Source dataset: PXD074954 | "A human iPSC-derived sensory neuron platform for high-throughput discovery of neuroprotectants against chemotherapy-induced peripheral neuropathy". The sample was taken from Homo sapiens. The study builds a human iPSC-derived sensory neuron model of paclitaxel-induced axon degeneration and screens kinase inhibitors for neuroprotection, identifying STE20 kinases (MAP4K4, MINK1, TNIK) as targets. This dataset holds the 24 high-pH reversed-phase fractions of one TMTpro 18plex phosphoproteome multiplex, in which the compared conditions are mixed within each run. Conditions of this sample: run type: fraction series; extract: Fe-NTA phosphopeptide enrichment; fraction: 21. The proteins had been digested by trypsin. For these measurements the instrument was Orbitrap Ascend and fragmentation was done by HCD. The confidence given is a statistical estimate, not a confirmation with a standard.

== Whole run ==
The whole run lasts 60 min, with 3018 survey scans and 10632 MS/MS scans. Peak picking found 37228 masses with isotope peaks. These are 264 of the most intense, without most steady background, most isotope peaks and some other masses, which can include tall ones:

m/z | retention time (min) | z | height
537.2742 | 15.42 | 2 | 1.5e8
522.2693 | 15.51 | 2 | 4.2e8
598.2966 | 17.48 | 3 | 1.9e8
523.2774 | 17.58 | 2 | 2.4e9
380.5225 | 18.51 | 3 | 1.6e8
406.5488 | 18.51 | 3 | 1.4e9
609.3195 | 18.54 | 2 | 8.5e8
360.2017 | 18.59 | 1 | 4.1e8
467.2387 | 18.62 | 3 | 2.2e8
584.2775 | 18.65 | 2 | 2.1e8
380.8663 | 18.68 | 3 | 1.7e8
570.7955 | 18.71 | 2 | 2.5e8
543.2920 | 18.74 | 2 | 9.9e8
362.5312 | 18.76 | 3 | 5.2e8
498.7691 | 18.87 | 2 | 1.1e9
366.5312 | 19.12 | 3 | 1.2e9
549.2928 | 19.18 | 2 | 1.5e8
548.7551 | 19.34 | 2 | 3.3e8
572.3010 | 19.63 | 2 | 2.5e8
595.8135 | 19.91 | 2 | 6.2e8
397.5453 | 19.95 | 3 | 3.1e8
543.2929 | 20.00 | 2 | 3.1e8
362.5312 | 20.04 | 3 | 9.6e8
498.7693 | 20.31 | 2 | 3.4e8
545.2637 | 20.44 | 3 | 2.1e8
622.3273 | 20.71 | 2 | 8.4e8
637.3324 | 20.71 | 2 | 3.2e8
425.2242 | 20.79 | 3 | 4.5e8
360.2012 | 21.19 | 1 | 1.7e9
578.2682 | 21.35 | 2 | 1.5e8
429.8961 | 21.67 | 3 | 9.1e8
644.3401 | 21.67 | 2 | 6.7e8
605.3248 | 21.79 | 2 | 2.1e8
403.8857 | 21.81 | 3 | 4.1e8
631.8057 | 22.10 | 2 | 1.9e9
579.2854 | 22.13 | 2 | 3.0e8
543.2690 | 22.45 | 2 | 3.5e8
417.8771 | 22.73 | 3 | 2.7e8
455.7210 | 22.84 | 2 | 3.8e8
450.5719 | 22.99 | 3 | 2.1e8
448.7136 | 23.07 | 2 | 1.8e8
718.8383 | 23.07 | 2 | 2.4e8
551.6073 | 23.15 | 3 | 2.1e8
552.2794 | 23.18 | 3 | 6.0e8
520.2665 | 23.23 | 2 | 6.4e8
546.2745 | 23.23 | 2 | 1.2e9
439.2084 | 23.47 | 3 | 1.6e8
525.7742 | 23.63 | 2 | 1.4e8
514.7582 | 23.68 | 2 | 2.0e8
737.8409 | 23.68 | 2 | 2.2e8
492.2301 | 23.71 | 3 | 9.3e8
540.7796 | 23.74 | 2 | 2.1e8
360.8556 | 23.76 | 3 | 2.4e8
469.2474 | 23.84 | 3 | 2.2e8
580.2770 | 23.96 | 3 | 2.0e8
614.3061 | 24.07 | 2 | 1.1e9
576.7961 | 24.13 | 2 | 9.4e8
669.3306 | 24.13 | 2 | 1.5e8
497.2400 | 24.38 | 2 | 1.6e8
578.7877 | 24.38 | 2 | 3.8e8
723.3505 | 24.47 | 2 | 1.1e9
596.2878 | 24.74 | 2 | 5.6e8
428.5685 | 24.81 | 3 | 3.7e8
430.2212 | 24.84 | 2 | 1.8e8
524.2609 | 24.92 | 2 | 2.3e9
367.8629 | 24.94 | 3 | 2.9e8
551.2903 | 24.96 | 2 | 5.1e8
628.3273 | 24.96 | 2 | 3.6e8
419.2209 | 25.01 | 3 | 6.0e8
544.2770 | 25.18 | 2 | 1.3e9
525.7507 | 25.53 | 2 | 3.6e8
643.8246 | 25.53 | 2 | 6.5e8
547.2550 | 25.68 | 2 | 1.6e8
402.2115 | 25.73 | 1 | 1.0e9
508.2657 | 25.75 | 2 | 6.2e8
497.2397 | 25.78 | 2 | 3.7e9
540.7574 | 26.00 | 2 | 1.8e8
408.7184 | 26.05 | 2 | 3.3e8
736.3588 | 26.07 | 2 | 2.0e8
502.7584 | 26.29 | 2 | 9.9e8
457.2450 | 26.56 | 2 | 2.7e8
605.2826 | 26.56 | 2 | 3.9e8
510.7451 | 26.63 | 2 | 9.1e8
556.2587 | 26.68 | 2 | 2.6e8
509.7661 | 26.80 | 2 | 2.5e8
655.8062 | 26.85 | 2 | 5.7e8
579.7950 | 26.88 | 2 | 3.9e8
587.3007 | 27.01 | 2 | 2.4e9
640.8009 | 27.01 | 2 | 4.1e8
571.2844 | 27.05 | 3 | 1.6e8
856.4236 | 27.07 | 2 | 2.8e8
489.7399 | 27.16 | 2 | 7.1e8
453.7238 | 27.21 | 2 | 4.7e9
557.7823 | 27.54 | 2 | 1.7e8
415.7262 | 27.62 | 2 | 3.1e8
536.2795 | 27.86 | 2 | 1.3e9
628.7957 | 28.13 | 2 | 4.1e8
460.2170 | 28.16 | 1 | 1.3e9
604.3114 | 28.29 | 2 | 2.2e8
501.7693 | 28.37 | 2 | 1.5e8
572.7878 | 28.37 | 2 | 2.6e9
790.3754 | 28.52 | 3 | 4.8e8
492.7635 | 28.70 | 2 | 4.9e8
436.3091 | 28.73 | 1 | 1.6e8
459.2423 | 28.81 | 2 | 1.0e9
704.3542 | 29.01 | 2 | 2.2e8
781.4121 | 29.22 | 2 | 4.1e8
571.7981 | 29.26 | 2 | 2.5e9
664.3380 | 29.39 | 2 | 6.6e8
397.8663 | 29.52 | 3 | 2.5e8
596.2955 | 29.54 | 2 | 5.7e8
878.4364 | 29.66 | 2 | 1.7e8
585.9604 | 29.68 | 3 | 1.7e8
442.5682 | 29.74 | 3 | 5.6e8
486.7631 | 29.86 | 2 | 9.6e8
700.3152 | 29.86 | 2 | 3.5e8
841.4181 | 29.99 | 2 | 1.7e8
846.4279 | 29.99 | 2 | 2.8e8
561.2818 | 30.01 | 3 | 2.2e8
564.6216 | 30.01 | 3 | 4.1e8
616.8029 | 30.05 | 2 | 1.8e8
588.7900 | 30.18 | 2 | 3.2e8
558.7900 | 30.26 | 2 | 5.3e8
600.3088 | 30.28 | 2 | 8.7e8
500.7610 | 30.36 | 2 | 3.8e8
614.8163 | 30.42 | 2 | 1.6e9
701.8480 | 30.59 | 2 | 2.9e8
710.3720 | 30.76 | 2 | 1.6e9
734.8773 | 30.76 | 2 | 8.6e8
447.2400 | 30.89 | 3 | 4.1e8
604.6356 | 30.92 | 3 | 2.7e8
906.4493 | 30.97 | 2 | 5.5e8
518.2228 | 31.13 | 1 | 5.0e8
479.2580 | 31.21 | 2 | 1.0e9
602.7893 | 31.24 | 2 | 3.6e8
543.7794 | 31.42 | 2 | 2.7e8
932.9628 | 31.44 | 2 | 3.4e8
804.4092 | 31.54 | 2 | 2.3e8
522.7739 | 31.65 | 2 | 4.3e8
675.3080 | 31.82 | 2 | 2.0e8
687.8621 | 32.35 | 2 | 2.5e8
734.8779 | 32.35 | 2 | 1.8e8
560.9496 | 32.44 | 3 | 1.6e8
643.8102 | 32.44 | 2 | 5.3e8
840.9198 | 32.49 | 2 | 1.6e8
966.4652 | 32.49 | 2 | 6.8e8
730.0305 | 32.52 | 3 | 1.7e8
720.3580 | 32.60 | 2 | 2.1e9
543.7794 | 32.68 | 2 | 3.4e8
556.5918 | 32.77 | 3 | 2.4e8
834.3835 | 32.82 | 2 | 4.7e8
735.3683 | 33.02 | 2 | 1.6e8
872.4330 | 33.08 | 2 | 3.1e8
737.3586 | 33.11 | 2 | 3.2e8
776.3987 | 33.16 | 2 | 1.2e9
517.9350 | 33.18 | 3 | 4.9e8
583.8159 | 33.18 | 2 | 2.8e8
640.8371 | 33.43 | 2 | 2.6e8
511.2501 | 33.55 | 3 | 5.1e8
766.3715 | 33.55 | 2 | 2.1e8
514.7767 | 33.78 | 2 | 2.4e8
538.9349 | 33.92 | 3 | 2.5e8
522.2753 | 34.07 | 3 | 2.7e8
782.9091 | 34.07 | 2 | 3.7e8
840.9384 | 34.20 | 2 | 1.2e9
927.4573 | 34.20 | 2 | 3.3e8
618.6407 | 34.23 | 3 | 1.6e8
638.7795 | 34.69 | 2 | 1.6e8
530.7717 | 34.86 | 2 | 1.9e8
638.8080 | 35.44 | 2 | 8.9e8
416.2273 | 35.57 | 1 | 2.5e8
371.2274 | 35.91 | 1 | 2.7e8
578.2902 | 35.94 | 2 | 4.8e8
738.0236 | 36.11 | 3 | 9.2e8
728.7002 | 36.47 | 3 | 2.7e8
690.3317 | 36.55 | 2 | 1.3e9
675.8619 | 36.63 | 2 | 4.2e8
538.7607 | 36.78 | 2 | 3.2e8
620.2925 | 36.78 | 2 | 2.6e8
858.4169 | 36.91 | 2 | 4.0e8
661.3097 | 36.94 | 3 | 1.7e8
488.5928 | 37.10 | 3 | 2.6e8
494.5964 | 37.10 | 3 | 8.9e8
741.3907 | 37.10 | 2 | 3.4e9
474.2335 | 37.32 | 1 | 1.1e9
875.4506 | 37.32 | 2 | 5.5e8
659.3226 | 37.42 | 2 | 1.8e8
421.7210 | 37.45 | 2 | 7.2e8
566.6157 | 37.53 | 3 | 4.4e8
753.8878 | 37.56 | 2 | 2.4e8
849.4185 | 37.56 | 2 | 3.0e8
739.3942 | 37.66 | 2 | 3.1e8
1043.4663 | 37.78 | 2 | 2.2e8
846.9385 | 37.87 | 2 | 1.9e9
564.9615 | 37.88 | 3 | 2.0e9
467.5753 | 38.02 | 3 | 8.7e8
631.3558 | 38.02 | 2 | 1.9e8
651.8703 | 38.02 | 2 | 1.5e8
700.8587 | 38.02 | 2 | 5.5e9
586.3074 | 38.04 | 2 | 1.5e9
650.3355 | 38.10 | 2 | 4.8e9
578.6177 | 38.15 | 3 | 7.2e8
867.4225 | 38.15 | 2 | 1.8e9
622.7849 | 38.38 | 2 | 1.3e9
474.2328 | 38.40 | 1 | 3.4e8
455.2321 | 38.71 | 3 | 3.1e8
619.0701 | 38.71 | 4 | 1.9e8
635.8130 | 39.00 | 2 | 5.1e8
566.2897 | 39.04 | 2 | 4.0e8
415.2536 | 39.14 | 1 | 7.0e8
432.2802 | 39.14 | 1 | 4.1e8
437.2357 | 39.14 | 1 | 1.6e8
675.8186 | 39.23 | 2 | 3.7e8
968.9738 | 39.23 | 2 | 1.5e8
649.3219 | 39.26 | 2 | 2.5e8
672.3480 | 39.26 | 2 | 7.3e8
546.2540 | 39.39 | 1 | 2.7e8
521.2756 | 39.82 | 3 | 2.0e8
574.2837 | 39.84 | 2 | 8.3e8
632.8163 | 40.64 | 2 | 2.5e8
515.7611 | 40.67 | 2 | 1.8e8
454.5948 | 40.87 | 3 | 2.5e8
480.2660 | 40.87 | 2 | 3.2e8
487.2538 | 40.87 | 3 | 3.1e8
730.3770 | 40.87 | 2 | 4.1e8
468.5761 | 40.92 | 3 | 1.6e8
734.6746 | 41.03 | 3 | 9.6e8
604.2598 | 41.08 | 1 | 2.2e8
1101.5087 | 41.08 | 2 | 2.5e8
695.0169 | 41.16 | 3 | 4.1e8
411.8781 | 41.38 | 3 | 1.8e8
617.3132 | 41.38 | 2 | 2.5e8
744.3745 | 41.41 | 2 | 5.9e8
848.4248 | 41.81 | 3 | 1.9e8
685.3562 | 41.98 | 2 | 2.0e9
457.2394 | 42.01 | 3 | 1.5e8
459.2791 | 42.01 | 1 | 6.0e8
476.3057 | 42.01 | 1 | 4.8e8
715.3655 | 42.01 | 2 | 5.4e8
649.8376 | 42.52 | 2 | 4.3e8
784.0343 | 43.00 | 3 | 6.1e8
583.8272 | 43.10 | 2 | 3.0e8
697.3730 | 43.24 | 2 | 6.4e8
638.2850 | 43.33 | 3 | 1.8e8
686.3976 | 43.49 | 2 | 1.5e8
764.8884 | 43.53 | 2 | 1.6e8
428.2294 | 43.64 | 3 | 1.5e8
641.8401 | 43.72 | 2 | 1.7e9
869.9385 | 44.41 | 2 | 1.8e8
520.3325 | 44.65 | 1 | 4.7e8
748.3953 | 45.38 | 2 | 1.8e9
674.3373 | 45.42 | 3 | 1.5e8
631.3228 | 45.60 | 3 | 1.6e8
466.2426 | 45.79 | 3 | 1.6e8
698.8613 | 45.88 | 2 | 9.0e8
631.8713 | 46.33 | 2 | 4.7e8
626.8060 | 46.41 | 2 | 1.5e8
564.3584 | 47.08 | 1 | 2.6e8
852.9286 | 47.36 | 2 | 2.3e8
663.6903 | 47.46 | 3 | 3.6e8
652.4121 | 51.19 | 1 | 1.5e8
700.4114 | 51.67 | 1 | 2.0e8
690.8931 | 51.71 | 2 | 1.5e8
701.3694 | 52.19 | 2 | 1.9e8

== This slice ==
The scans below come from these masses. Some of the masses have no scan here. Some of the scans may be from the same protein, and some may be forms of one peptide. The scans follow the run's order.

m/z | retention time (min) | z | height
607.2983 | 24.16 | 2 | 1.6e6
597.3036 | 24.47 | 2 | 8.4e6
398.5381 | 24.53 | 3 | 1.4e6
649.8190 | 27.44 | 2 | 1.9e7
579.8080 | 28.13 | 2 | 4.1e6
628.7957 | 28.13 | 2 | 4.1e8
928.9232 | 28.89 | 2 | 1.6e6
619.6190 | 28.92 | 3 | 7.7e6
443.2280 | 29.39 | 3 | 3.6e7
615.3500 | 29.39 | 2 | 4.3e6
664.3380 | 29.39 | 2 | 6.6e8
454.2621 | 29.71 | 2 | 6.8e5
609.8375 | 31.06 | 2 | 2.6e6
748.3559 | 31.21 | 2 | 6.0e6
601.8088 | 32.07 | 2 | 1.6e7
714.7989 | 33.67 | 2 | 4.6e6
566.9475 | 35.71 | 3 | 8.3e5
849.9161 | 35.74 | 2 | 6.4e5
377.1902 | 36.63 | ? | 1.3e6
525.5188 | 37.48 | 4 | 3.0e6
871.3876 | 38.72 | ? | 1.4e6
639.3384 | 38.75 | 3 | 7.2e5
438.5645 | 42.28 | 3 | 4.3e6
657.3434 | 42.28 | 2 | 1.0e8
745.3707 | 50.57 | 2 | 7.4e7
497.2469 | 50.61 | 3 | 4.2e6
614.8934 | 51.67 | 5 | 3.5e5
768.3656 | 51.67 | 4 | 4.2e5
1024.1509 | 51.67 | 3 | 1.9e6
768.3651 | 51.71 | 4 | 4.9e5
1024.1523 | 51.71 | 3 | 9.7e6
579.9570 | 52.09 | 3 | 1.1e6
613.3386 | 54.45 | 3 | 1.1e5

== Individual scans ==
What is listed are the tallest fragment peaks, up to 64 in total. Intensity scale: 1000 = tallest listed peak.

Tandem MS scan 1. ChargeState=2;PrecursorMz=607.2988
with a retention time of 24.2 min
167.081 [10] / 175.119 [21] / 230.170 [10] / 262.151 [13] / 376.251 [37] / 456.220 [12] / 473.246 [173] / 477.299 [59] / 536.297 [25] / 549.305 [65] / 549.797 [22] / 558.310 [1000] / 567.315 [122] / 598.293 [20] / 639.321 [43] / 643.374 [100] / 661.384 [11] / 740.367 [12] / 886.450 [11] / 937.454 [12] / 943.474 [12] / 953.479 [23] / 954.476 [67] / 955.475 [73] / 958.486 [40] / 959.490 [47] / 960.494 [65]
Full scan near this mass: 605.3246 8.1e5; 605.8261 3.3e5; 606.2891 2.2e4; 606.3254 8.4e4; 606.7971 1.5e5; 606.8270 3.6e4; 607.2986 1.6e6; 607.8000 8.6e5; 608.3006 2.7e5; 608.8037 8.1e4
Ion assignments:
- y1 +R, 175.119
- y2 +S, 262.151
- y4 +PN, 473.246
- b1 +[TMTpro]-A, 376.251
- b2 +T, 477.299
- y4-NH3, 456.220
- y6-H3PO4, 639.321
- y7-H3PO4, 740.367
- b4-H3PO4, 643.374
- precursor-H3PO4++, 558.310
- precursor-H2O++, 598.293
Rank 1: [TMTpro]-ATPS[Phospho]PNSR [99%]
Source protein: Pericentrin (PCNT, O95613)

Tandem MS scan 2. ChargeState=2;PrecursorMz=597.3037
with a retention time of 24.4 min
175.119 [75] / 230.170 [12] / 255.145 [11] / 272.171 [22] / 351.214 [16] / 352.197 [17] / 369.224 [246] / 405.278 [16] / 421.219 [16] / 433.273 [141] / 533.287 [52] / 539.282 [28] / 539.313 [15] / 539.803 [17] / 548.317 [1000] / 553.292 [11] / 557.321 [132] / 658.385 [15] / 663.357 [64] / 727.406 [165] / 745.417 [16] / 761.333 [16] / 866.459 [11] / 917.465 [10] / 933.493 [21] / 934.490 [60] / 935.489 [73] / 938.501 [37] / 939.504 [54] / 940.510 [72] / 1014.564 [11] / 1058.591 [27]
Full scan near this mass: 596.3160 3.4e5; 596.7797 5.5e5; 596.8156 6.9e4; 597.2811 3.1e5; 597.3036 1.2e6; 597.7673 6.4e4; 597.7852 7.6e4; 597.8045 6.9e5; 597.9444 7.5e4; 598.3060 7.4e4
Ion assignments:
- y1 +R, 175.119
- y2 +P, 272.171
- y3 +P, 369.224
- y6 +PQS[Phospho], 761.333
- b1 +[TMTpro]-Q, 433.273
- b3 +PQ, 658.385
- y2-NH3, 255.145
- y3-H2O, 351.214
- y3-NH3, 352.197
- y6-H3PO4, 663.357
- b4-H3PO4, 727.406
- a1, 405.278
- precursor-H3PO4++, 548.317
Rank 1: [TMTpro]-QPQS[Phospho]PPR [99%]
Source protein: Pericentrin (PCNT, O95613)

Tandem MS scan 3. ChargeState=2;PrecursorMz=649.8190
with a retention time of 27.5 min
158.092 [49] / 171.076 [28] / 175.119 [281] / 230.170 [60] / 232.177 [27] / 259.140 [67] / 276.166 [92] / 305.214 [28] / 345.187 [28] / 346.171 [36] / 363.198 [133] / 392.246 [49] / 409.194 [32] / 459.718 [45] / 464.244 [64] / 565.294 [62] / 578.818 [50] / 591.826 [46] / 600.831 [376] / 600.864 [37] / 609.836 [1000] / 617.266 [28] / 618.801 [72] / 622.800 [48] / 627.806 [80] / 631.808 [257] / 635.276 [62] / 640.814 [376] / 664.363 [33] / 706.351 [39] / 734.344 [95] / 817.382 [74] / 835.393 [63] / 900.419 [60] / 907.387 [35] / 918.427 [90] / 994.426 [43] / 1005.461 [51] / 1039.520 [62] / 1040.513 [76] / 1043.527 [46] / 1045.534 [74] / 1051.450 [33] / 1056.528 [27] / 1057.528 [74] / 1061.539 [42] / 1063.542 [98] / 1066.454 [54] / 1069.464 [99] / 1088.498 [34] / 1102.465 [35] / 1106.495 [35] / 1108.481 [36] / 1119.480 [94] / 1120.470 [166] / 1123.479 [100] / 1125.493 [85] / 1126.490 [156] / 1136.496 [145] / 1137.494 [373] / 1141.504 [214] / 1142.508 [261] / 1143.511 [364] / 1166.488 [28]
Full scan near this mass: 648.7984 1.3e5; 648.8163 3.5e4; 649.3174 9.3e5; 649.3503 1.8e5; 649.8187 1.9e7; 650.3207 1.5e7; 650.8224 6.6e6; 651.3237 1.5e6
Ion assignments:
- y1 +R, 175.119
- y2 +T, 276.166
- y3 +S, 363.198
- y4 +T, 464.244
- y5 +T, 565.294
- y6 +V, 664.363
- y7 +Y[Phospho], 907.387
- b1 +[TMTpro]-S, 392.246
- b2 +Y[Phospho], 635.276
- b3 +V, 734.344
- b4 +T, 835.393
- y1-NH3, 158.092
- y2-NH3, 259.140
- y3-H2O, 345.187
- y3-NH3, 346.171
- b2-H2O, 617.266
- b4-H2O, 817.382
- b5-H2O, 918.427
- b6-H2O, 1005.461
- a3, 706.351
- precursor-H3PO4++, 600.831
- precursor-H2O++, 640.814
- tag ion, 305.214
Rank 1: [TMTpro]-SY[Phospho]VTTSTR [99%]
Source protein: Vimentin (VIM, P08670)

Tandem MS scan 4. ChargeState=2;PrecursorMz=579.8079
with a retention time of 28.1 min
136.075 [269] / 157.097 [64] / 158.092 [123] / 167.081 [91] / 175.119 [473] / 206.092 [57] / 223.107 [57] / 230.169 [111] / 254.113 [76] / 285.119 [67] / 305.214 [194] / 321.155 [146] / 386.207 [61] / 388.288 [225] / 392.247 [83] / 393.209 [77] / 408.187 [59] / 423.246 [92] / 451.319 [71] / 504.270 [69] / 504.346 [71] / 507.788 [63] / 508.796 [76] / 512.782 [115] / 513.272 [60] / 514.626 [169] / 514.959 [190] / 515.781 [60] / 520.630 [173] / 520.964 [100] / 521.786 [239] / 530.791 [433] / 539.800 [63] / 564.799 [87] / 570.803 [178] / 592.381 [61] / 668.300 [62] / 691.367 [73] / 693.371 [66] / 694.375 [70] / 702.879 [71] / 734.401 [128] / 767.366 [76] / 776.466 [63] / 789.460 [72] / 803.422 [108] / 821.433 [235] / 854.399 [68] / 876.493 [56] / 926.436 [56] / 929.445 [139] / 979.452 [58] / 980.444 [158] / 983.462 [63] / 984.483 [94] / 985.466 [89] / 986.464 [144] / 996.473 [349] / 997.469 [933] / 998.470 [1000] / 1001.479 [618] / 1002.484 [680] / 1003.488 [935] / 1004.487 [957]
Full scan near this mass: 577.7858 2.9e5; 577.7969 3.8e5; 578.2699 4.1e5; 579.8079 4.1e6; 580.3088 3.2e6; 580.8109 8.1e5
Ion assignments:
- y1 +R, 175.119
- y6, 668.300
- y7 +V, 767.366
- b1 +[TMTpro]-S, 392.247
- b5, 734.401
- b6 +S, 821.433
- y1-NH3, 158.092
- y2-NH3, 321.155
- y3-NH3, 408.187
- b6-H2O, 803.422
- precursor-H2O++, 570.803
- imm Y, 136.075
- tag ion, 305.214
Rank 1: [TMTpro]-SVS[Dehydrated]SSSYR [25%]; or [TMTpro]-SVSS[Dehydrated]SSYR [25%]; or [TMTpro]-SVSSS[Dehydrated]SYR [25%]; or [TMTpro]-SVSSSS[Dehydrated]YR [5%]
Source protein: Vimentin (VIM, P08670)

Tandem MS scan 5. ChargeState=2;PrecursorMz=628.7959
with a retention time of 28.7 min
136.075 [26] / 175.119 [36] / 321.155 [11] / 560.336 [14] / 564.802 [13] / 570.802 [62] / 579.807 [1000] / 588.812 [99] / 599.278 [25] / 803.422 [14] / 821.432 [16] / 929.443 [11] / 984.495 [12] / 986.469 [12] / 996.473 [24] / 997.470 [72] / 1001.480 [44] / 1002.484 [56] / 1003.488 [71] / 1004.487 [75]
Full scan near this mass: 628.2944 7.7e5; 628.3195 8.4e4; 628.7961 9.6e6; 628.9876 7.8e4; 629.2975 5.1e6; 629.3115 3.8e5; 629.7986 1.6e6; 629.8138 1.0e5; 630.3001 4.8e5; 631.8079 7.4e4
Ion assignments:
- y1 +R, 175.119
- y5, 599.278
- y2-NH3, 321.155
- b3-H3PO4, 560.336
- b6-H3PO4, 821.432
- b7-H3PO4, 984.495
- precursor-H3PO4++, 579.807
- imm Y, 136.075
Rank 1: [TMTpro]-S[Phospho]VSSSSYR [55%]; or [TMTpro]-SVS[Phospho]SSSYR [35%]
Source protein: Vimentin (VIM, P08670)

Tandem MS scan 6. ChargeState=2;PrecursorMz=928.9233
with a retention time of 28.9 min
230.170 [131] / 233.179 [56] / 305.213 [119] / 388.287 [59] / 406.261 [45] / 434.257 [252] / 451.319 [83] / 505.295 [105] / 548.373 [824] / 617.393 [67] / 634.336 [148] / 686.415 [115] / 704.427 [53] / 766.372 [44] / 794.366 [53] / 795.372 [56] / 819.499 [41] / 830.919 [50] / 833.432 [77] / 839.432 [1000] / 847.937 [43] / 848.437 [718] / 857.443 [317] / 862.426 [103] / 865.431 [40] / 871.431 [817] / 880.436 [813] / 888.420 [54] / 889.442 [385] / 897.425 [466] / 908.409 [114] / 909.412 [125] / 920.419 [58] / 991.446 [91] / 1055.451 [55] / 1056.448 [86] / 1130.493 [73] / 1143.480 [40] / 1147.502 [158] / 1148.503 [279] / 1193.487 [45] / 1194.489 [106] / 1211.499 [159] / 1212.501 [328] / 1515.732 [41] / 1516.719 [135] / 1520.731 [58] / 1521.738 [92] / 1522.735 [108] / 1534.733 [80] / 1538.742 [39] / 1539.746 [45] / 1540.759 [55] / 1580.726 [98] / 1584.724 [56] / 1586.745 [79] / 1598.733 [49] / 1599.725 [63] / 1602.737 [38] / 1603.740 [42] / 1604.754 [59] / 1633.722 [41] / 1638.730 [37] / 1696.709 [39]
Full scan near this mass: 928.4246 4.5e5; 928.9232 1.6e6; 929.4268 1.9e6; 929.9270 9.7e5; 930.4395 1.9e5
Ion assignments:
- y1 +K[TMTpro], 451.319
- y2 +P, 548.373
- b1 +[TMTpro]-E, 434.257
- b2 +A, 505.295
- b3 +E, 634.336
- b4 +C[Carbamidomethyl], 794.366
- b5 +N, 908.409
- b6 +M[Oxidation], 1055.451
- y3-H3PO4, 617.393
- y4-H3PO4, 704.427
- b6-CH4SO, 991.446
- b8-H3PO4, 1211.499
- a1, 406.261
- a4, 766.372
- tag ion, 305.213
- b5 isotope, 909.412
Rank 1: [TMTpro]-EAEC[Carbamidomethyl]NM[Oxidation]SS[Phospho]PK[TMTpro] [95%]; or [TMTpro]-EAEC[Carbamidomethyl]NM[Oxidation]S[Phospho]SPK[TMTpro] [5%]
Source protein: Janus kinase and microtubule-interacting protein 2 (JAKMIP2, Q96AA8)

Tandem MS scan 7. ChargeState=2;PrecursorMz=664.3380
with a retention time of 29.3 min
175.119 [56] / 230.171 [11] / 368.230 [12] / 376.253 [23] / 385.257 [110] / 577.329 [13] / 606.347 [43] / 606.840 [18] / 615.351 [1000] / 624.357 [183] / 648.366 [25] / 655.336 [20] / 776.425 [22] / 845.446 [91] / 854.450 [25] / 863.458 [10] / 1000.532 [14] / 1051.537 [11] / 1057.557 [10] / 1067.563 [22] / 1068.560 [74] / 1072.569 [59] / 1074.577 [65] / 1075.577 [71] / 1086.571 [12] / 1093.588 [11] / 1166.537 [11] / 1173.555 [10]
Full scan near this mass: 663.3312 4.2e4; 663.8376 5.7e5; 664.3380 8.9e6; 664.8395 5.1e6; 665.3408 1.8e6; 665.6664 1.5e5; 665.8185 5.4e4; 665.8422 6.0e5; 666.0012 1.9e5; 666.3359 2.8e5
Ion assignments:
- y1 +R, 175.119
- y3 +PL, 385.257
- b1 +[TMTpro]-A, 376.253
- b4 +SGG, 577.329
- b5 +A, 648.366
- b6 +Q, 776.425
- y3-NH3, 368.230
- y9-H3PO4, 854.450
- b7-H3PO4, 845.446
- precursor-H3PO4++, 615.351
- precursor-H2O++, 655.336
Rank 1: [TMTpro]-ASGGAQS[Phospho]PLR [99%]
Source protein: Ankyrin repeat domain-containing protein 54 (ANKRD54, Q6NXT1)

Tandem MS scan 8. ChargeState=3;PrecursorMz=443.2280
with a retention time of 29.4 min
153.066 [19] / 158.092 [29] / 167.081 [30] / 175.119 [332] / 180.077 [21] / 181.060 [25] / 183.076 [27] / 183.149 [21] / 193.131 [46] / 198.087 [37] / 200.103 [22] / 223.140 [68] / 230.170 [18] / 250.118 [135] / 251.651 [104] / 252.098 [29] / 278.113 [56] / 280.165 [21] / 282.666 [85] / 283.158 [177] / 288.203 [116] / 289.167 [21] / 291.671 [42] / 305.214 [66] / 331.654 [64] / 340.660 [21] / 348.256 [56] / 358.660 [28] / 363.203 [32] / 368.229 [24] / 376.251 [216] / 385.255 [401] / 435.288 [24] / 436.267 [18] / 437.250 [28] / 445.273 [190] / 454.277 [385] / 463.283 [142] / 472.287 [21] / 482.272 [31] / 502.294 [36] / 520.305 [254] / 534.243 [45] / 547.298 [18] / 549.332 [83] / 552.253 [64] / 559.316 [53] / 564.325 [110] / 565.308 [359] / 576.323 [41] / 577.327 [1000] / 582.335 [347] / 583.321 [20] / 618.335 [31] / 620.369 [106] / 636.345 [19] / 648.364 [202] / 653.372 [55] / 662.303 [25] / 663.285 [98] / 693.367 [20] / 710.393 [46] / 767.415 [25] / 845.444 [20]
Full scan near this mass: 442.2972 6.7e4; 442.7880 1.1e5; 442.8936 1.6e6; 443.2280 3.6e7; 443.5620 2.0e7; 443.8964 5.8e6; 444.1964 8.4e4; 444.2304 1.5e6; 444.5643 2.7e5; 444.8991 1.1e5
The same neutral mass as scan 7, at another charge and at about the same time. The peaks in common include scan 7's b1, b4, b5, y1 and y3.
Ion assignments:
- y1 +R, 175.119
- y2 +L, 288.203
- y3 +P, 385.255
- y3++, 193.131
- y4 +S[Phospho], 552.253
- y5++ +Q, 340.660
- b1 +[TMTpro]-A, 376.251
- b2 +S, 463.283
- b3 +G, 520.305
- b4 +G, 577.327
- b5 +A, 648.364
- y1-NH3, 158.092
- y3-NH3, 368.229
- y4-H3PO4, 454.277
- y4-H2O, 534.243
- y5-H3PO4, 582.335
- y5-H2O, 662.303
- y5-NH3, 663.285
- y5-H3PO4++, 291.671
- y5-H2O++, 331.654
- y6-H3PO4, 653.372
- y7-H3PO4, 710.393
- y8-H3PO4, 767.415
- b2-H2O, 445.273
- b3-H2O, 502.294
- b4-H2O, 559.316
- b7-H3PO4, 845.444
- a1, 348.256
- a2, 435.288
- a4, 549.332
- a5, 620.369
- int. AQ, 200.103
- tag ion, 305.214
Rank 1: [TMTpro]-ASGGAQS[Phospho]PLR [99%]
Source protein: Ankyrin repeat domain-containing protein 54 (ANKRD54, Q6NXT1)

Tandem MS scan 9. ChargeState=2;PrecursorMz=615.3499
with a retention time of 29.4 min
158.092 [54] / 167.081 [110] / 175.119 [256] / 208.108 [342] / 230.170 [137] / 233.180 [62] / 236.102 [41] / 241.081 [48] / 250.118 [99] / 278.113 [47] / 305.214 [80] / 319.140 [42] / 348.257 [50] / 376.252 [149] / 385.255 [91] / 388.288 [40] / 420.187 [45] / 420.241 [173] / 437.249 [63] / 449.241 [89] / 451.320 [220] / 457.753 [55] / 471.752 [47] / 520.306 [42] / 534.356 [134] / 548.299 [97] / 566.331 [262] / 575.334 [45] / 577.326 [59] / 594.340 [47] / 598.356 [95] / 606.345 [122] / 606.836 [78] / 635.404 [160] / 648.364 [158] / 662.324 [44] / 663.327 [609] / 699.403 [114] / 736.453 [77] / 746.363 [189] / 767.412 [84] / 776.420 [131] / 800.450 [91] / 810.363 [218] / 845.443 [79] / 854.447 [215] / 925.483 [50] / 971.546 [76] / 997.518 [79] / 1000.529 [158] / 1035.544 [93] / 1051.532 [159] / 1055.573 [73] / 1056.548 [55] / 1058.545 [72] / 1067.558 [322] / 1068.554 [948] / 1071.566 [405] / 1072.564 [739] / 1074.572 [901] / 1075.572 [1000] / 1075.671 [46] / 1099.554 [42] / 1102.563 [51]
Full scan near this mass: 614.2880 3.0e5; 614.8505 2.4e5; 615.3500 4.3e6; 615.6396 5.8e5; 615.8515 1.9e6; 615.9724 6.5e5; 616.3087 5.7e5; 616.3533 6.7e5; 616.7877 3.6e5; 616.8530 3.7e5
Against scan 7, the neutral mass is about 97.98 Da lighter. Shared peaks include scan 7's b1, b4, b5, b6, y1 and y3.
Ion assignments:
- y1 +R, 175.119
- y3 +PL, 385.255
- y8, 767.412
- y9 +S, 854.447
- b1 +[TMTpro]-A, 376.252
- b3 +SG, 520.306
- b4 +G, 577.326
- b5 +A, 648.364
- b6 +Q, 776.420
- b7 +S[Dehydrated], 845.443
- b9 +PL, 1055.573
- y1-NH3, 158.092
- y4-NH3, 437.249
- a1, 348.257
- precursor-H2O++, 606.345
- precursor-NH3++, 606.836
- tag ion, 305.214
Rank 1: [TMTpro]-ASGGAQS[Dehydrated]PLR [90%]
Source protein: Ankyrin repeat domain-containing protein 54 (ANKRD54, Q6NXT1)

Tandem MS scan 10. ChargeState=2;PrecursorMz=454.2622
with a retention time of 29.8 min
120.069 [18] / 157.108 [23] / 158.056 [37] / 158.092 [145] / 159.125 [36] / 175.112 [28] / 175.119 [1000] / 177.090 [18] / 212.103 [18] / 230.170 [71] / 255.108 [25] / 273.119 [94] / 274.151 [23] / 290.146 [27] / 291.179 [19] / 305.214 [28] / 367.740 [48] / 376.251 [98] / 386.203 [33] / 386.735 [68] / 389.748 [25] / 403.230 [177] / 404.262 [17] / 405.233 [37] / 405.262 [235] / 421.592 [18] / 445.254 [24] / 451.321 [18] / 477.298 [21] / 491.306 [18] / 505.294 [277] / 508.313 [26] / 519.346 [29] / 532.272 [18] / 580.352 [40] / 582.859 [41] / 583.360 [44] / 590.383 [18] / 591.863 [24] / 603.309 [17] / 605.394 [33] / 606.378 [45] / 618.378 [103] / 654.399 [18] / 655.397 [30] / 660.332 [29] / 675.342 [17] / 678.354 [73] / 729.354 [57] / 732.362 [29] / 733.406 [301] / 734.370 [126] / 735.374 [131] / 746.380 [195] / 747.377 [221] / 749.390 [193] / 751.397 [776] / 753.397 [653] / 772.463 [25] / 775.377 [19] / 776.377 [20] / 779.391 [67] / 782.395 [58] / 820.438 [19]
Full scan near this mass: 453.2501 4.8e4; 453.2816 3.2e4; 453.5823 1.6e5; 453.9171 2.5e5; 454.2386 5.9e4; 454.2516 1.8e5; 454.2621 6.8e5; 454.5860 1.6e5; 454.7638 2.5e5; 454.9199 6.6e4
Ion assignments: no ion series assigned
Rank 1: none found

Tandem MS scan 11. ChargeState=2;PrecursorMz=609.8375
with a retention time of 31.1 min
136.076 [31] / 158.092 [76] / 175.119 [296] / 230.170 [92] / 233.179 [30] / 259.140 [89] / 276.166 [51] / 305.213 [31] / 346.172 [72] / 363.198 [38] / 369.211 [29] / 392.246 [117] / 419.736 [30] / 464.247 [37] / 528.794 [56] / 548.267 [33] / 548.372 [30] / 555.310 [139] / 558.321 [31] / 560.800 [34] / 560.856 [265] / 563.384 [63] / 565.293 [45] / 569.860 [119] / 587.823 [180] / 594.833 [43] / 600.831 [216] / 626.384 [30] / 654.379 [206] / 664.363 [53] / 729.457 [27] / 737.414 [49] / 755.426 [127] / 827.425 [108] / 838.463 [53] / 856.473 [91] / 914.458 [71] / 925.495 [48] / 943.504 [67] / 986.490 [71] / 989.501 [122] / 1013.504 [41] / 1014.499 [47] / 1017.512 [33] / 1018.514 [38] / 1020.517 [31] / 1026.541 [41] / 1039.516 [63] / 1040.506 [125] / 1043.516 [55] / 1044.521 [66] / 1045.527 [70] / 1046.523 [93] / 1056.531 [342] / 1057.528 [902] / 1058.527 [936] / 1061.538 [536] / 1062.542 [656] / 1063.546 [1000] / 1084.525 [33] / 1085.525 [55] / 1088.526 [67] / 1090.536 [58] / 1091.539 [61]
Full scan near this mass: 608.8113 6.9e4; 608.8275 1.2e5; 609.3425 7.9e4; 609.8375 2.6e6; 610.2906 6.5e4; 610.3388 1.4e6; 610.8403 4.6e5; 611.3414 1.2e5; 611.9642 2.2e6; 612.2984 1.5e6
Relative to scan 3, this peptide measures about 79.96 Da lighter. The peaks in common include scan 3's b1, y1, y2, y3, y4, y5 and y6. Shifted by that mass: that scan's b2 to 555.310, b3 to 654.379, b4 to 755.426, y7 to 827.425.
Ion assignments:
- y1 +R, 175.119
- y2 +T, 276.166
- y3 +S, 363.198
- y4 +T, 464.247
- y5 +T, 565.293
- y6 +V, 664.363
- y7 +Y, 827.425
- b1 +[TMTpro]-S, 392.246
- b2 +Y, 555.310
- b3 +V, 654.379
- b4 +T, 755.426
- b5 +T, 856.473
- b6 +S, 943.504
- y1-NH3, 158.092
- y2-NH3, 259.140
- y3-NH3, 346.172
- y5-NH3, 548.267
- b4-H2O, 737.414
- b5-H2O, 838.463
- b6-H2O, 925.495
- b7-H2O, 1026.541
- a3, 626.384
- precursor-H2O++, 600.831
- imm Y, 136.076
- tag ion, 305.213
Rank 1: [TMTpro]-SYVTTSTR [99%]
Source protein: Vimentin (VIM, P08670)

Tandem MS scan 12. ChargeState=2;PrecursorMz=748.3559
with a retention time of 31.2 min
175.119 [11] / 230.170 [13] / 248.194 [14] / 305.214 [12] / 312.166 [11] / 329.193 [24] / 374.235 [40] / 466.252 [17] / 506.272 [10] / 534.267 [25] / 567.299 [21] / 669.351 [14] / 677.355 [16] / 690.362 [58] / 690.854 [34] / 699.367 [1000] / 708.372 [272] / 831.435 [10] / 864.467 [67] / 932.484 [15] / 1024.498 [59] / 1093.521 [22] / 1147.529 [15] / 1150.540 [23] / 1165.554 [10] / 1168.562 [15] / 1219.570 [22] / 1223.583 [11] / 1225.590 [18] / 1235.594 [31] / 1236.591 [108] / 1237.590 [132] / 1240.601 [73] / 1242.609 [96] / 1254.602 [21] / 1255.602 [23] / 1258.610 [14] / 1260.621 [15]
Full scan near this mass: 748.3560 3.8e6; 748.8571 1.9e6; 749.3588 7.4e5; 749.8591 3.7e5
Ion assignments:
- y1 +R, 175.119
- y3 +GP, 329.193
- y4 +H, 466.252
- y5 +T, 567.299
- y8 +PSI, 864.467
- y9 +C[Carbamidomethyl], 1024.498
- y3-NH3, 312.166
- b2-H3PO4, 534.267
- b5-H3PO4, 831.435
- b6-H3PO4, 932.484
- precursor-H3PO4++, 699.367
- tag ion, 305.214
Rank 1: [TMTpro]-S[Phospho]C[Carbamidomethyl]PSITHGPR [99%]
Source protein: FERM domain-containing protein 5 (FRMD5, Q7Z6J6)

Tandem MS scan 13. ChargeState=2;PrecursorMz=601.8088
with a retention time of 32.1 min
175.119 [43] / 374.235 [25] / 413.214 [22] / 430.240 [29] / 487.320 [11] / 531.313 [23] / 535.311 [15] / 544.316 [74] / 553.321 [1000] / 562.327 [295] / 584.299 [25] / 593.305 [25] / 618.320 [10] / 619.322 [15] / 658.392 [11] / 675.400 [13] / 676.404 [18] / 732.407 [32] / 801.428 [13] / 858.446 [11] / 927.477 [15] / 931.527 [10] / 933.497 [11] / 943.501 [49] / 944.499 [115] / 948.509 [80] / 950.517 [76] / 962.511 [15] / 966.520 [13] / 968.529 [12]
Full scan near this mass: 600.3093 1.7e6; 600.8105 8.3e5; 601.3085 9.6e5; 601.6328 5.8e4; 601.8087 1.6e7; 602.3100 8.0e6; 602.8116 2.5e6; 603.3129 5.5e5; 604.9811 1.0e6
Ion assignments:
- y1 +R, 175.119
- y4 +PSA, 430.240
- y6 +ST, 618.320
- y4-NH3, 413.214
- b2-H3PO4, 487.320
- b4-H3PO4, 675.400
- precursor-NH3++, 593.305
Rank 1: [TMTpro]-S[Phospho]ISTPSAR [90%]
Source protein: C-myc promoter-binding protein (DENND4A, Q7Z401)

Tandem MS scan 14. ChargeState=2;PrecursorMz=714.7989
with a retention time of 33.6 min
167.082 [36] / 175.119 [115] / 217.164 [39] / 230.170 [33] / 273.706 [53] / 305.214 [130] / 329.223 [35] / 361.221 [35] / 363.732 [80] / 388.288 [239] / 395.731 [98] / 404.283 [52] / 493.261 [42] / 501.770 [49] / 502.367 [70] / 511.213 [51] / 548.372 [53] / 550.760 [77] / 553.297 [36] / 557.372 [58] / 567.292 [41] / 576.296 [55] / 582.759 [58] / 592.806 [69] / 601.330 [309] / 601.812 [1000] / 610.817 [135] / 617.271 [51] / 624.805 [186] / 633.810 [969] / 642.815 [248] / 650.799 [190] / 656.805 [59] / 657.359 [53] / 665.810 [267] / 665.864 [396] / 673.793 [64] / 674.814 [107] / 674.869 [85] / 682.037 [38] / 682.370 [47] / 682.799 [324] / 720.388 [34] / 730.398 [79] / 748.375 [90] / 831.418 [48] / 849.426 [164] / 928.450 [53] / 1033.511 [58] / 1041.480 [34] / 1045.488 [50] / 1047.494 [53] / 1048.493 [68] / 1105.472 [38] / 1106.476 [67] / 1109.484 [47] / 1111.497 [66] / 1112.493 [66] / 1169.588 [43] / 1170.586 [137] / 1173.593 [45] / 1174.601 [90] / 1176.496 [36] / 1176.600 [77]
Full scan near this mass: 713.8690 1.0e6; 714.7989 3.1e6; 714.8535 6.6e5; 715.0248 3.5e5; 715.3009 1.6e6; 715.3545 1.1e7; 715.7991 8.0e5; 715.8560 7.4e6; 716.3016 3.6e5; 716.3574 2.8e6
Ion assignments: no ion series assigned
Rank 1: no reliable match

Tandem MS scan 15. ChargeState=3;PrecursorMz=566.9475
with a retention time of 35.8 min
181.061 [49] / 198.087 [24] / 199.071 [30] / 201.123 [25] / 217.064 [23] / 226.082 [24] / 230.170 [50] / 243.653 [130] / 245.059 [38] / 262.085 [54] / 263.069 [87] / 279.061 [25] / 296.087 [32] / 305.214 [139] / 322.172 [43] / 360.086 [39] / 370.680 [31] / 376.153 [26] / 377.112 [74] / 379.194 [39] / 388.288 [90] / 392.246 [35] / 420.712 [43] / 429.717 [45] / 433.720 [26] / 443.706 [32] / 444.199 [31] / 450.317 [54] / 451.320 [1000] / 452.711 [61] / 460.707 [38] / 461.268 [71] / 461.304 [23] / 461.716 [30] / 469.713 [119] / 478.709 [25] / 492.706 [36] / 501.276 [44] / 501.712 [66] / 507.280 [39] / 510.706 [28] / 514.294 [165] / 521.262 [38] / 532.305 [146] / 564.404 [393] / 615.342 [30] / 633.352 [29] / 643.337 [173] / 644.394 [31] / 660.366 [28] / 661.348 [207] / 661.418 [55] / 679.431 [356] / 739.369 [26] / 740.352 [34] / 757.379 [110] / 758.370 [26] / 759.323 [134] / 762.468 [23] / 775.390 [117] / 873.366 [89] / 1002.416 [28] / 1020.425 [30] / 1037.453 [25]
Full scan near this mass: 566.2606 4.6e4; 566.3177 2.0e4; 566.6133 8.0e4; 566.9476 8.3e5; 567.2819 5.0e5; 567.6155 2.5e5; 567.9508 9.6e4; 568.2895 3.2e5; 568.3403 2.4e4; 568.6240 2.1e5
Ion assignments:
- y1 +K[TMTpro], 451.320
- y2 +L, 564.404
- y3 +D, 679.431
- b1 +[TMTpro]-S, 392.246
- b4 +S[Phospho]AE, 759.323
- b5 +N, 873.366
- y3-H2O, 661.418
- y4-CH4SO, 762.468
- b2-H3PO4, 461.268
- b3-H3PO4, 532.305
- b4-H3PO4, 661.348
- b5-H3PO4, 775.390
- b7-H3PO4, 1037.453
- int. NM[Oxidation], 262.085
- int. M[Oxidation]D, 263.069
- int. M[Oxidation]DL, 376.153
- int. NM[Oxidation]D, 377.112
- tag ion, 305.214
Rank 1: [TMTpro]-SS[Phospho]AENM[Oxidation]DLK[TMTpro] [98%]
Source protein: Reticulon-4 (RTN4, Q9NQC3)

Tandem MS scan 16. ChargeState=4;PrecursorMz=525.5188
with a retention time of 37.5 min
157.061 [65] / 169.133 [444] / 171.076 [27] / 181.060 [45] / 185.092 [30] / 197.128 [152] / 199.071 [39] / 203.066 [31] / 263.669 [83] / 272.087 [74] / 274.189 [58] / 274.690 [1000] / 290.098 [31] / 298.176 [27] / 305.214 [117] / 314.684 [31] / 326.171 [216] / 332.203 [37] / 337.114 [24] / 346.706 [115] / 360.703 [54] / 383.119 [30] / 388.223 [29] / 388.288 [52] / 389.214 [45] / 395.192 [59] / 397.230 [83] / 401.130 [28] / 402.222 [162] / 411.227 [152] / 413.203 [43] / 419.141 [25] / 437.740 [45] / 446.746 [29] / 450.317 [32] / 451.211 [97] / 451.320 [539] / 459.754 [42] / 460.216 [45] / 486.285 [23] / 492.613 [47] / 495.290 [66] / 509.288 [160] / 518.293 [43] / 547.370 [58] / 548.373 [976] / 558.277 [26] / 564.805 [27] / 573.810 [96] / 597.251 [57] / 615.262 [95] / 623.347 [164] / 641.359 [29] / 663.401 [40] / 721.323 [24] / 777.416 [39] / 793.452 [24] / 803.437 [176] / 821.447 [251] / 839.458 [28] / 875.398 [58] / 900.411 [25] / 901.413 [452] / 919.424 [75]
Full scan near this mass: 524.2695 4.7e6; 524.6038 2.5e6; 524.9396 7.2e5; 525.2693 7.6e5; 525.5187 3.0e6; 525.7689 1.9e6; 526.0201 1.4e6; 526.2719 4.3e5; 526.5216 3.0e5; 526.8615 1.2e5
Ion assignments: no ion series assigned
Rank 1: not identified

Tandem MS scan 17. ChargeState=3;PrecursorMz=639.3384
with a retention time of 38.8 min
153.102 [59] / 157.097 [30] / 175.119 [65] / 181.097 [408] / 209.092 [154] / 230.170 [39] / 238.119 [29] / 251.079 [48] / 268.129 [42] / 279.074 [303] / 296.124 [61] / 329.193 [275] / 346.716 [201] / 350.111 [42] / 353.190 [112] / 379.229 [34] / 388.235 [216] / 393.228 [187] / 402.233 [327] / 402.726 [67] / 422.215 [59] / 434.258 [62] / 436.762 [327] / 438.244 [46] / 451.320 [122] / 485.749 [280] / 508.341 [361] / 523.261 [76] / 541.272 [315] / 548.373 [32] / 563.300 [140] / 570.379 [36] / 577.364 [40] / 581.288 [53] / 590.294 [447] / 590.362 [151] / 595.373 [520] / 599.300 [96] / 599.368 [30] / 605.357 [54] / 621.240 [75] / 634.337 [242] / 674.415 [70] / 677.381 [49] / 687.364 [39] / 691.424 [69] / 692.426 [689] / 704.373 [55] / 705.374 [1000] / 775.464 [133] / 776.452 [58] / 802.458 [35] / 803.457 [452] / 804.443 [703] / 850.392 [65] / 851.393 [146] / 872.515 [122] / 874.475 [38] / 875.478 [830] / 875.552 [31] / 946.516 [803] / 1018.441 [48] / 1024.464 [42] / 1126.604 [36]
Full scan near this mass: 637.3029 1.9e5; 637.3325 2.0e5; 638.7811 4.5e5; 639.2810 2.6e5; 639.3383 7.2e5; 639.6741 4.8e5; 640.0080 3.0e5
Ion assignments:
- y1 +K[TMTpro], 451.320
- y2 +G, 508.341
- y3 +S, 595.373
- y4 +P, 692.426
- y4++, 346.716
- y6++ +PT[Phospho], 485.749
- b1 +[TMTpro]-E, 434.258
- b2 +E, 563.300
- b3 +A, 634.337
- b4 +A, 705.374
- b5 +V, 804.443
- b6 +A, 875.478
- b7 +A, 946.516
- y3-H2O, 577.364
- y4-H2O, 674.415
- y5-H3PO4, 775.464
- y5-H3PO4++, 388.235
- y6-H3PO4, 872.515
- y6-H3PO4++, 436.762
- b4-H2O, 687.364
- b9-H3PO4, 1126.604
- a4, 677.381
- a5, 776.452
- int. PT[Phospho]-CO, 251.079
- int. PT[Phospho], 279.074
- int. APT[Phospho], 350.111
Rank 1: [TMTpro]-EEAAVAAPT[Phospho]PSGK[TMTpro] [99%]
Source protein: Zinc finger protein 316 (ZNF316, A6NFI3)

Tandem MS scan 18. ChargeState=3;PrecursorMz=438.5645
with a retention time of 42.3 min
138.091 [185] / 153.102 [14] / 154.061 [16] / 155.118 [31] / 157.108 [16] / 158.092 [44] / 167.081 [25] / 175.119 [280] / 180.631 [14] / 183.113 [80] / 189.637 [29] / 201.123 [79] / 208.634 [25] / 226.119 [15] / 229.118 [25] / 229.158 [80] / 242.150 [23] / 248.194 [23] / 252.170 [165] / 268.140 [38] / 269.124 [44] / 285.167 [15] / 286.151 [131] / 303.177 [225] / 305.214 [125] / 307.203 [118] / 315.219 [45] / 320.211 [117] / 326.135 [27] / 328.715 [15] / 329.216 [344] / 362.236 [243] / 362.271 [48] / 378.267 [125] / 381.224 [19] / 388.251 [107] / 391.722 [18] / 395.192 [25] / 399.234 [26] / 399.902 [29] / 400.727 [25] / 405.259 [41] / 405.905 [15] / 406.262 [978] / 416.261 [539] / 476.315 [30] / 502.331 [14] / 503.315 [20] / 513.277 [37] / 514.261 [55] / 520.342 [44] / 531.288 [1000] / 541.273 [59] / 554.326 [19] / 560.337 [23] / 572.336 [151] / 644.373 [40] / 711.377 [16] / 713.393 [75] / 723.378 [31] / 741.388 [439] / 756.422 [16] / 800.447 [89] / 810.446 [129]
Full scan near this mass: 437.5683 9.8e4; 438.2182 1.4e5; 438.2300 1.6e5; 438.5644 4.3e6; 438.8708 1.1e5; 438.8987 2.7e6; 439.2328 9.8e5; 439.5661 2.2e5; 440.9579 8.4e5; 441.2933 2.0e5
Ion assignments:
- y1 +R, 175.119
- y2 +Q, 303.177
- y3 +L, 416.261
- y3++, 208.634
- y4 +D, 531.288
- y5 +I, 644.373
- b1 +[TMTpro]-T, 406.262
- b2 +P, 503.315
- y1-H2O, 157.108
- y1-NH3, 158.092
- y2-H2O, 285.167
- y2-NH3, 286.151
- y3-NH3, 399.234
- y4-H2O, 513.277
- y4-NH3, 514.261
- y6-H3PO4, 713.393
- y7-H3PO4, 810.446
- b3-H3PO4, 572.336
- b5-H3PO4, 800.447
- a1, 378.267
- precursor-H3PO4+++, 405.905
- int. ID-CO, 201.123
- int. ID, 229.118
- int. LQ, 242.150
- tag ion, 305.214
Rank 1: [TMTpro]-TPS[Phospho]IDLQR [99%]
Source protein: C-myc promoter-binding protein (DENND4A, Q7Z401)

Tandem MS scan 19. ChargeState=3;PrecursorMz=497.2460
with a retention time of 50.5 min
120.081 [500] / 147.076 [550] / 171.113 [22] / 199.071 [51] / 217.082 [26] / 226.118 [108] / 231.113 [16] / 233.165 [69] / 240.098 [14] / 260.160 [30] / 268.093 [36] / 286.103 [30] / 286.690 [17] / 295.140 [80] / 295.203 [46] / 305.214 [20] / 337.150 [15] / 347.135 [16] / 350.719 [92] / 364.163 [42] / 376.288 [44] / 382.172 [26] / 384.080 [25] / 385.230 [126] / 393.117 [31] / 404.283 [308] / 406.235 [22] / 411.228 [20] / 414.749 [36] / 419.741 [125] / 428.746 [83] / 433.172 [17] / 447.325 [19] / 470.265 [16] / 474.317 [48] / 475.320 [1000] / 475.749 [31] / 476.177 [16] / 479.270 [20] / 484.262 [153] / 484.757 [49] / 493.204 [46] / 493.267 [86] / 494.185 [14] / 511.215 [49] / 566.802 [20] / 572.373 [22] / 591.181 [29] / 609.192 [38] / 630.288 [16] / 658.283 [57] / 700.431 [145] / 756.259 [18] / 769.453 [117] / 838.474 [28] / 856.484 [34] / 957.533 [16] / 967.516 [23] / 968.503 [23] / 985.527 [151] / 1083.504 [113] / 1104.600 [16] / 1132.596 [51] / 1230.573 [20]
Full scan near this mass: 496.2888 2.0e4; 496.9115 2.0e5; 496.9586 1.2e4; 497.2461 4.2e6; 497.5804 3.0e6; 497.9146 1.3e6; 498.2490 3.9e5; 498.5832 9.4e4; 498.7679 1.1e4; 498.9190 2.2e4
Ion assignments:
- y2 +GA, 147.076
- y3 +I, 260.160
- b1 +[TMTpro]-V, 404.283
- b2 +A, 475.320
- b3 +P, 572.373
- b4 +Q, 700.431
- b7 +S[Phospho]SE, 1083.504
- b8 +F, 1230.573
- b5-H3PO4, 769.453
- b6-H3PO4, 856.484
- b7-H3PO4, 985.527
- b8-H3PO4, 1132.596
- a1, 376.288
- a2, 447.325
- int. IG, 171.113
- int. SE-H2O, 199.071
- int. SE, 217.082
- int. PQ, 226.118
- int. S[Phospho]SE, 384.080
- int. PQS[Phospho], 393.117
- int. PQS[Phospho]SE, 609.192
- int. PQS[Phospho]SEF, 756.259
- imm F, 120.081
- tag ion, 305.214
Rank 1: [TMTpro]-VAPQS[Phospho]SEFIGA [90%]; or [TMTpro]-VAPQSS[Phospho]EFIGA [5%]
Source protein: Epidermal growth factor receptor (EGFR, P00533)

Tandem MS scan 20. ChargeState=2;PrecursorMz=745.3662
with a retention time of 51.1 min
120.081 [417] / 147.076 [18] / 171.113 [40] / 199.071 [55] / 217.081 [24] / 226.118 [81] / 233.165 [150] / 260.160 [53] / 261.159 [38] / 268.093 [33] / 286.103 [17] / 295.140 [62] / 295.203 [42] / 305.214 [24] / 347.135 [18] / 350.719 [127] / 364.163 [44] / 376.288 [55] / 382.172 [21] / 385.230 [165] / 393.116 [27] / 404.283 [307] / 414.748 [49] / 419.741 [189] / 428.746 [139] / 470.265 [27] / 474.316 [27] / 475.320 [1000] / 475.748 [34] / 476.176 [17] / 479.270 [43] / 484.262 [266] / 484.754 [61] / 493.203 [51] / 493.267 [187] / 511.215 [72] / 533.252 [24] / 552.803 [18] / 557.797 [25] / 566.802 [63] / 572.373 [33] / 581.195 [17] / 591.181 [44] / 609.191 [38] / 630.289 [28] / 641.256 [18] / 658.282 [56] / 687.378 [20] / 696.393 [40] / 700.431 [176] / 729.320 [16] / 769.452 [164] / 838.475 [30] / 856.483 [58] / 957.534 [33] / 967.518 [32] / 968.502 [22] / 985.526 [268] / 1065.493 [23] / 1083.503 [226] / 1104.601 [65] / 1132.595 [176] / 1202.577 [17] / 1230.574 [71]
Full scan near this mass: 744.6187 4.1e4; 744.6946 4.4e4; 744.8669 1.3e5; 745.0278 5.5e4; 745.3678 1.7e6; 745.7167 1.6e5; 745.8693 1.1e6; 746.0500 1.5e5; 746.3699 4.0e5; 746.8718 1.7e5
Same neutral mass as scan 19, in a different charge state. Shared peaks include that scan's b1, b2, b3, b4, b7, b8, y2 and y3.
Ion assignments:
- y2 +GA, 147.076
- y3 +I, 260.160
- b1 +[TMTpro]-V, 404.283
- b2 +A, 475.320
- b3 +P, 572.373
- b4 +Q, 700.431
- b7 +S[Phospho]SE, 1083.503
- b8 +F, 1230.574
- b5-H3PO4, 769.452
- b6-H3PO4, 856.483
- b7-H3PO4, 985.526
- b7-H2O, 1065.493
- b8-H3PO4, 1132.595
- a1, 376.288
- a8, 1202.577
- int. IG, 171.113
- int. SE-H2O, 199.071
- int. SE, 217.081
- int. PQ, 226.118
- int. FI-CO, 233.165
- int. FI, 261.159
- int. PQS[Phospho], 393.116
- int. PQS[Phospho]SE, 609.191
- imm F, 120.081
- tag ion, 305.214
Rank 1: [TMTpro]-VAPQS[Phospho]SEFIGA [95%]
Source protein: Epidermal growth factor receptor (EGFR, P00533)

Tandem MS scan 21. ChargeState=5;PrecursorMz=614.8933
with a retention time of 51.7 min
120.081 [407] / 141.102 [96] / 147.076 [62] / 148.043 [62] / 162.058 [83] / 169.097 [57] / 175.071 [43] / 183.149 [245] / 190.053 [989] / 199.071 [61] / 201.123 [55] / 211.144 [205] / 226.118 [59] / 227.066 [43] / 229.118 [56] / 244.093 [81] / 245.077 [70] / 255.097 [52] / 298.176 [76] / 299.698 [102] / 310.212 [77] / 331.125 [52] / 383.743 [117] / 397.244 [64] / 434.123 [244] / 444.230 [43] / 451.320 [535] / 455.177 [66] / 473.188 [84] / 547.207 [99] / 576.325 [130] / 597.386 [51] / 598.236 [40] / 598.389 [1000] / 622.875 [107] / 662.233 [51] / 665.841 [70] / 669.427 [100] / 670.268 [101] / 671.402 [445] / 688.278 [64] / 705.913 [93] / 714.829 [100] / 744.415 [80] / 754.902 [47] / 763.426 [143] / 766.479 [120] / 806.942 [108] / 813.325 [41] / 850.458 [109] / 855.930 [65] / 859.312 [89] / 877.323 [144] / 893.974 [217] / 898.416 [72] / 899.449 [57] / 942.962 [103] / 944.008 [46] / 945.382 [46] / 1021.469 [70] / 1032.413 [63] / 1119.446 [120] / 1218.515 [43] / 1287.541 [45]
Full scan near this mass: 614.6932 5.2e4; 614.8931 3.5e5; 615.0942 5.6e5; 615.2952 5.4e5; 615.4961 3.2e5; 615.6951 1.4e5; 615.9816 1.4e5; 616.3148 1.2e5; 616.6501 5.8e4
Ion assignments:
- y1 +K[TMTpro], 451.320
- y2 +F, 598.389
- y2++, 299.698
- y3 +A, 669.427
- y4 +P, 766.479
- y4++, 383.743
- y8++, 622.875
- y9++ +P, 671.402
- y10++ +S[Phospho], 754.902
- y12++ +SD, 855.930
- y13++ +S, 899.449
- y14++ +S, 942.962
- b1 +[Acetyl]-M[Oxidation], 190.053
- b3 +ED, 434.123
- b4 +L, 547.207
- b5 +D, 662.233
- b7 +QS, 877.323
- y10-H3PO4++, 705.913
- y11-H3PO4++, 763.426
- y12-H3PO4++, 806.942
- y13-H3PO4++, 850.458
- y14-H3PO4++, 893.974
- b2-CH4SO, 255.097
- b5-CH4SO, 598.236
- b7-CH4SO, 813.325
- b7-H2O, 859.312
- a1, 162.058
- int. PA-CO, 141.102
- int. SS-CO, 147.076
- int. PA, 169.097
- int. SS, 175.071
- int. PL-CO, 183.149
- int. DL-CO, 201.123
- int. PL, 211.144
- int. PQ, 226.118
- int. ED-H2O, 227.066
- int. DL, 229.118
- int. DQ, 244.093
- int. ED, 245.077
- int. SPL, 298.176
- int. PLV, 310.212
- int. DQS, 331.125
- int. SPLV, 397.244
- int. EDLD, 473.188
- int. PPRPQ, 576.325
- imm F, 120.081
Rank 1: [Acetyl]-M[Oxidation]EDLDQSPLVSSSDS[Phospho]PPRPQPAFK[TMTpro] [99%]
Source protein: Reticulon-4 (RTN4, Q9NQC3)

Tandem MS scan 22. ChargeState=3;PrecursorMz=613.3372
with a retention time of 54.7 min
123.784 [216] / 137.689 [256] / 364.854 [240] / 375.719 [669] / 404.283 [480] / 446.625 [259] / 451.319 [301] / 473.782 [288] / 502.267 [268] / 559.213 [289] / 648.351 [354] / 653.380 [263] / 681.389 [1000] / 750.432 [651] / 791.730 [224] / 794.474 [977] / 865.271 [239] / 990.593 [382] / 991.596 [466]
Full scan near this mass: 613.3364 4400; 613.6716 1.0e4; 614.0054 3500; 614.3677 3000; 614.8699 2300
Ion assignments:
- y1 +K[TMTpro], 451.319
- y3 +DS, 653.380
- y4 +P, 750.432
- y4++, 375.719
- b1 +[TMTpro]-V, 404.283
- b3 +YN, 681.389
- b4 +L, 794.474
- y6-H3PO4++, 473.782
- b6-H3PO4, 990.593
- b6-H3PO4 isotope, 991.596
Rank 1: [TMTpro]-VYNLLT[Phospho]PDSK[TMTpro] [99%]
Source protein: Zinc finger transcription factor Trps1 (TRPS1, Q9UHF7)

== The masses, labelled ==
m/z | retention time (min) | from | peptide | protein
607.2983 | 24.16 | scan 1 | [TMTpro]-ATPS[Phospho]PNSR | PCNT
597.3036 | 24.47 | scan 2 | [TMTpro]-QPQS[Phospho]PPR | PCNT
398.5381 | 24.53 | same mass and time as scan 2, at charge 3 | [TMTpro]-QPQS[Phospho]PPR | PCNT
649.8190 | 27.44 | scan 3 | [TMTpro]-SY[Phospho]VTTSTR | VIM
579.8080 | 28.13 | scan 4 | [TMTpro]-SVS[Dehydrated]SSSYR (site uncertain) | VIM
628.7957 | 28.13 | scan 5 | [TMTpro]-S[Phospho]VSSSSYR (site uncertain) | VIM
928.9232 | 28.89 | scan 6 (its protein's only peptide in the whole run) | [TMTpro]-EAEC[Carbamidomethyl]NM[Oxidation]SS[Phospho]PK[TMTpro] (site uncertain) | JAKMIP2 (rests on one peptide)
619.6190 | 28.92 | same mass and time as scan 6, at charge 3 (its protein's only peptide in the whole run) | [TMTpro]-EAEC[Carbamidomethyl]NM[Oxidation]SS[Phospho]PK[TMTpro] (site uncertain) | JAKMIP2 (rests on one peptide)
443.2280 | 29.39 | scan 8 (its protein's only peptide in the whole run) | [TMTpro]-ASGGAQS[Phospho]PLR | ANKRD54 (rests on one peptide)
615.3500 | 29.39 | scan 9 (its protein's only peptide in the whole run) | [TMTpro]-ASGGAQS[Dehydrated]PLR | ANKRD54 (rests on one peptide)
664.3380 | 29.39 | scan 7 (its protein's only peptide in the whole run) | [TMTpro]-ASGGAQS[Phospho]PLR | ANKRD54 (rests on one peptide)
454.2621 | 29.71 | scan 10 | unlabelled | -
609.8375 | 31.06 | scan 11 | [TMTpro]-SYVTTSTR | VIM
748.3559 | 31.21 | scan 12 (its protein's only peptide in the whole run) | [TMTpro]-S[Phospho]C[Carbamidomethyl]PSITHGPR | FRMD5 (rests on one peptide)
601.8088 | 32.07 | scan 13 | [TMTpro]-S[Phospho]ISTPSAR | DENND4A
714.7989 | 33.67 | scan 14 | unlabelled | -
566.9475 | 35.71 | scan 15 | [TMTpro]-SS[Phospho]AENM[Oxidation]DLK[TMTpro] | RTN4
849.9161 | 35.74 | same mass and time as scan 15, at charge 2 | [TMTpro]-SS[Phospho]AENM[Oxidation]DLK[TMTpro] | RTN4
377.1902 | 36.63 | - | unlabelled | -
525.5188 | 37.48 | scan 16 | unlabelled | -
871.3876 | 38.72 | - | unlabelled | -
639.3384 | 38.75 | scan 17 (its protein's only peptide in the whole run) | [TMTpro]-EEAAVAAPT[Phospho]PSGK[TMTpro] | ZNF316 (rests on one peptide)
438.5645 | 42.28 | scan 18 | [TMTpro]-TPS[Phospho]IDLQR | DENND4A
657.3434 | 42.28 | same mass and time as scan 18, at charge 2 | [TMTpro]-TPS[Phospho]IDLQR | DENND4A
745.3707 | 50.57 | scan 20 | [TMTpro]-VAPQS[Phospho]SEFIGA | EGFR
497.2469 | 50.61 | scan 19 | [TMTpro]-VAPQS[Phospho]SEFIGA (site uncertain) | EGFR
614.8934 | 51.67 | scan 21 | [Acetyl]-M[Oxidation]EDLDQSPLVSSSDS[Phospho]PPRPQPAFK[TMTpro] | RTN4
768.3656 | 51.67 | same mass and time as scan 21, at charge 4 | [Acetyl]-M[Oxidation]EDLDQSPLVSSSDS[Phospho]PPRPQPAFK[TMTpro] | RTN4
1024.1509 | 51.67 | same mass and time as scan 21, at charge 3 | [Acetyl]-M[Oxidation]EDLDQSPLVSSSDS[Phospho]PPRPQPAFK[TMTpro] | RTN4
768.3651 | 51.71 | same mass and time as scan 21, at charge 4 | [Acetyl]-M[Oxidation]EDLDQSPLVSSSDS[Phospho]PPRPQPAFK[TMTpro] | RTN4
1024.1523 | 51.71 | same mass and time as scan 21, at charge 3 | [Acetyl]-M[Oxidation]EDLDQSPLVSSSDS[Phospho]PPRPQPAFK[TMTpro] | RTN4
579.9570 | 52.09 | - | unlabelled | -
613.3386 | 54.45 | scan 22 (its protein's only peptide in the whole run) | [TMTpro]-VYNLLT[Phospho]PDSK[TMTpro] | TRPS1 (rests on one peptide)

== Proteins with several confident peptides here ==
- Scans 1 and 2: 2 peptides of Pericentrin (PCNT, O95613). These scans cover residues 3239-3245 and 3281-3288 of its 3336 residues.
- Scans 3, 4, 5 and 11: 2 peptides of Vimentin (VIM, P08670). These scans cover residues 5-12 and 29-36 of its 466 residues.
- Scans 13 and 18: 2 peptides of C-myc promoter-binding protein (DENND4A, Q7Z401). These scans cover residues 1194-1201 and 1223-1230 of its 1863 residues.
- Scans 15 and 21: 2 peptides of Reticulon-4 (RTN4, Q9NQC3). These scans cover residues 1-24 and 202-210 of its 1192 residues.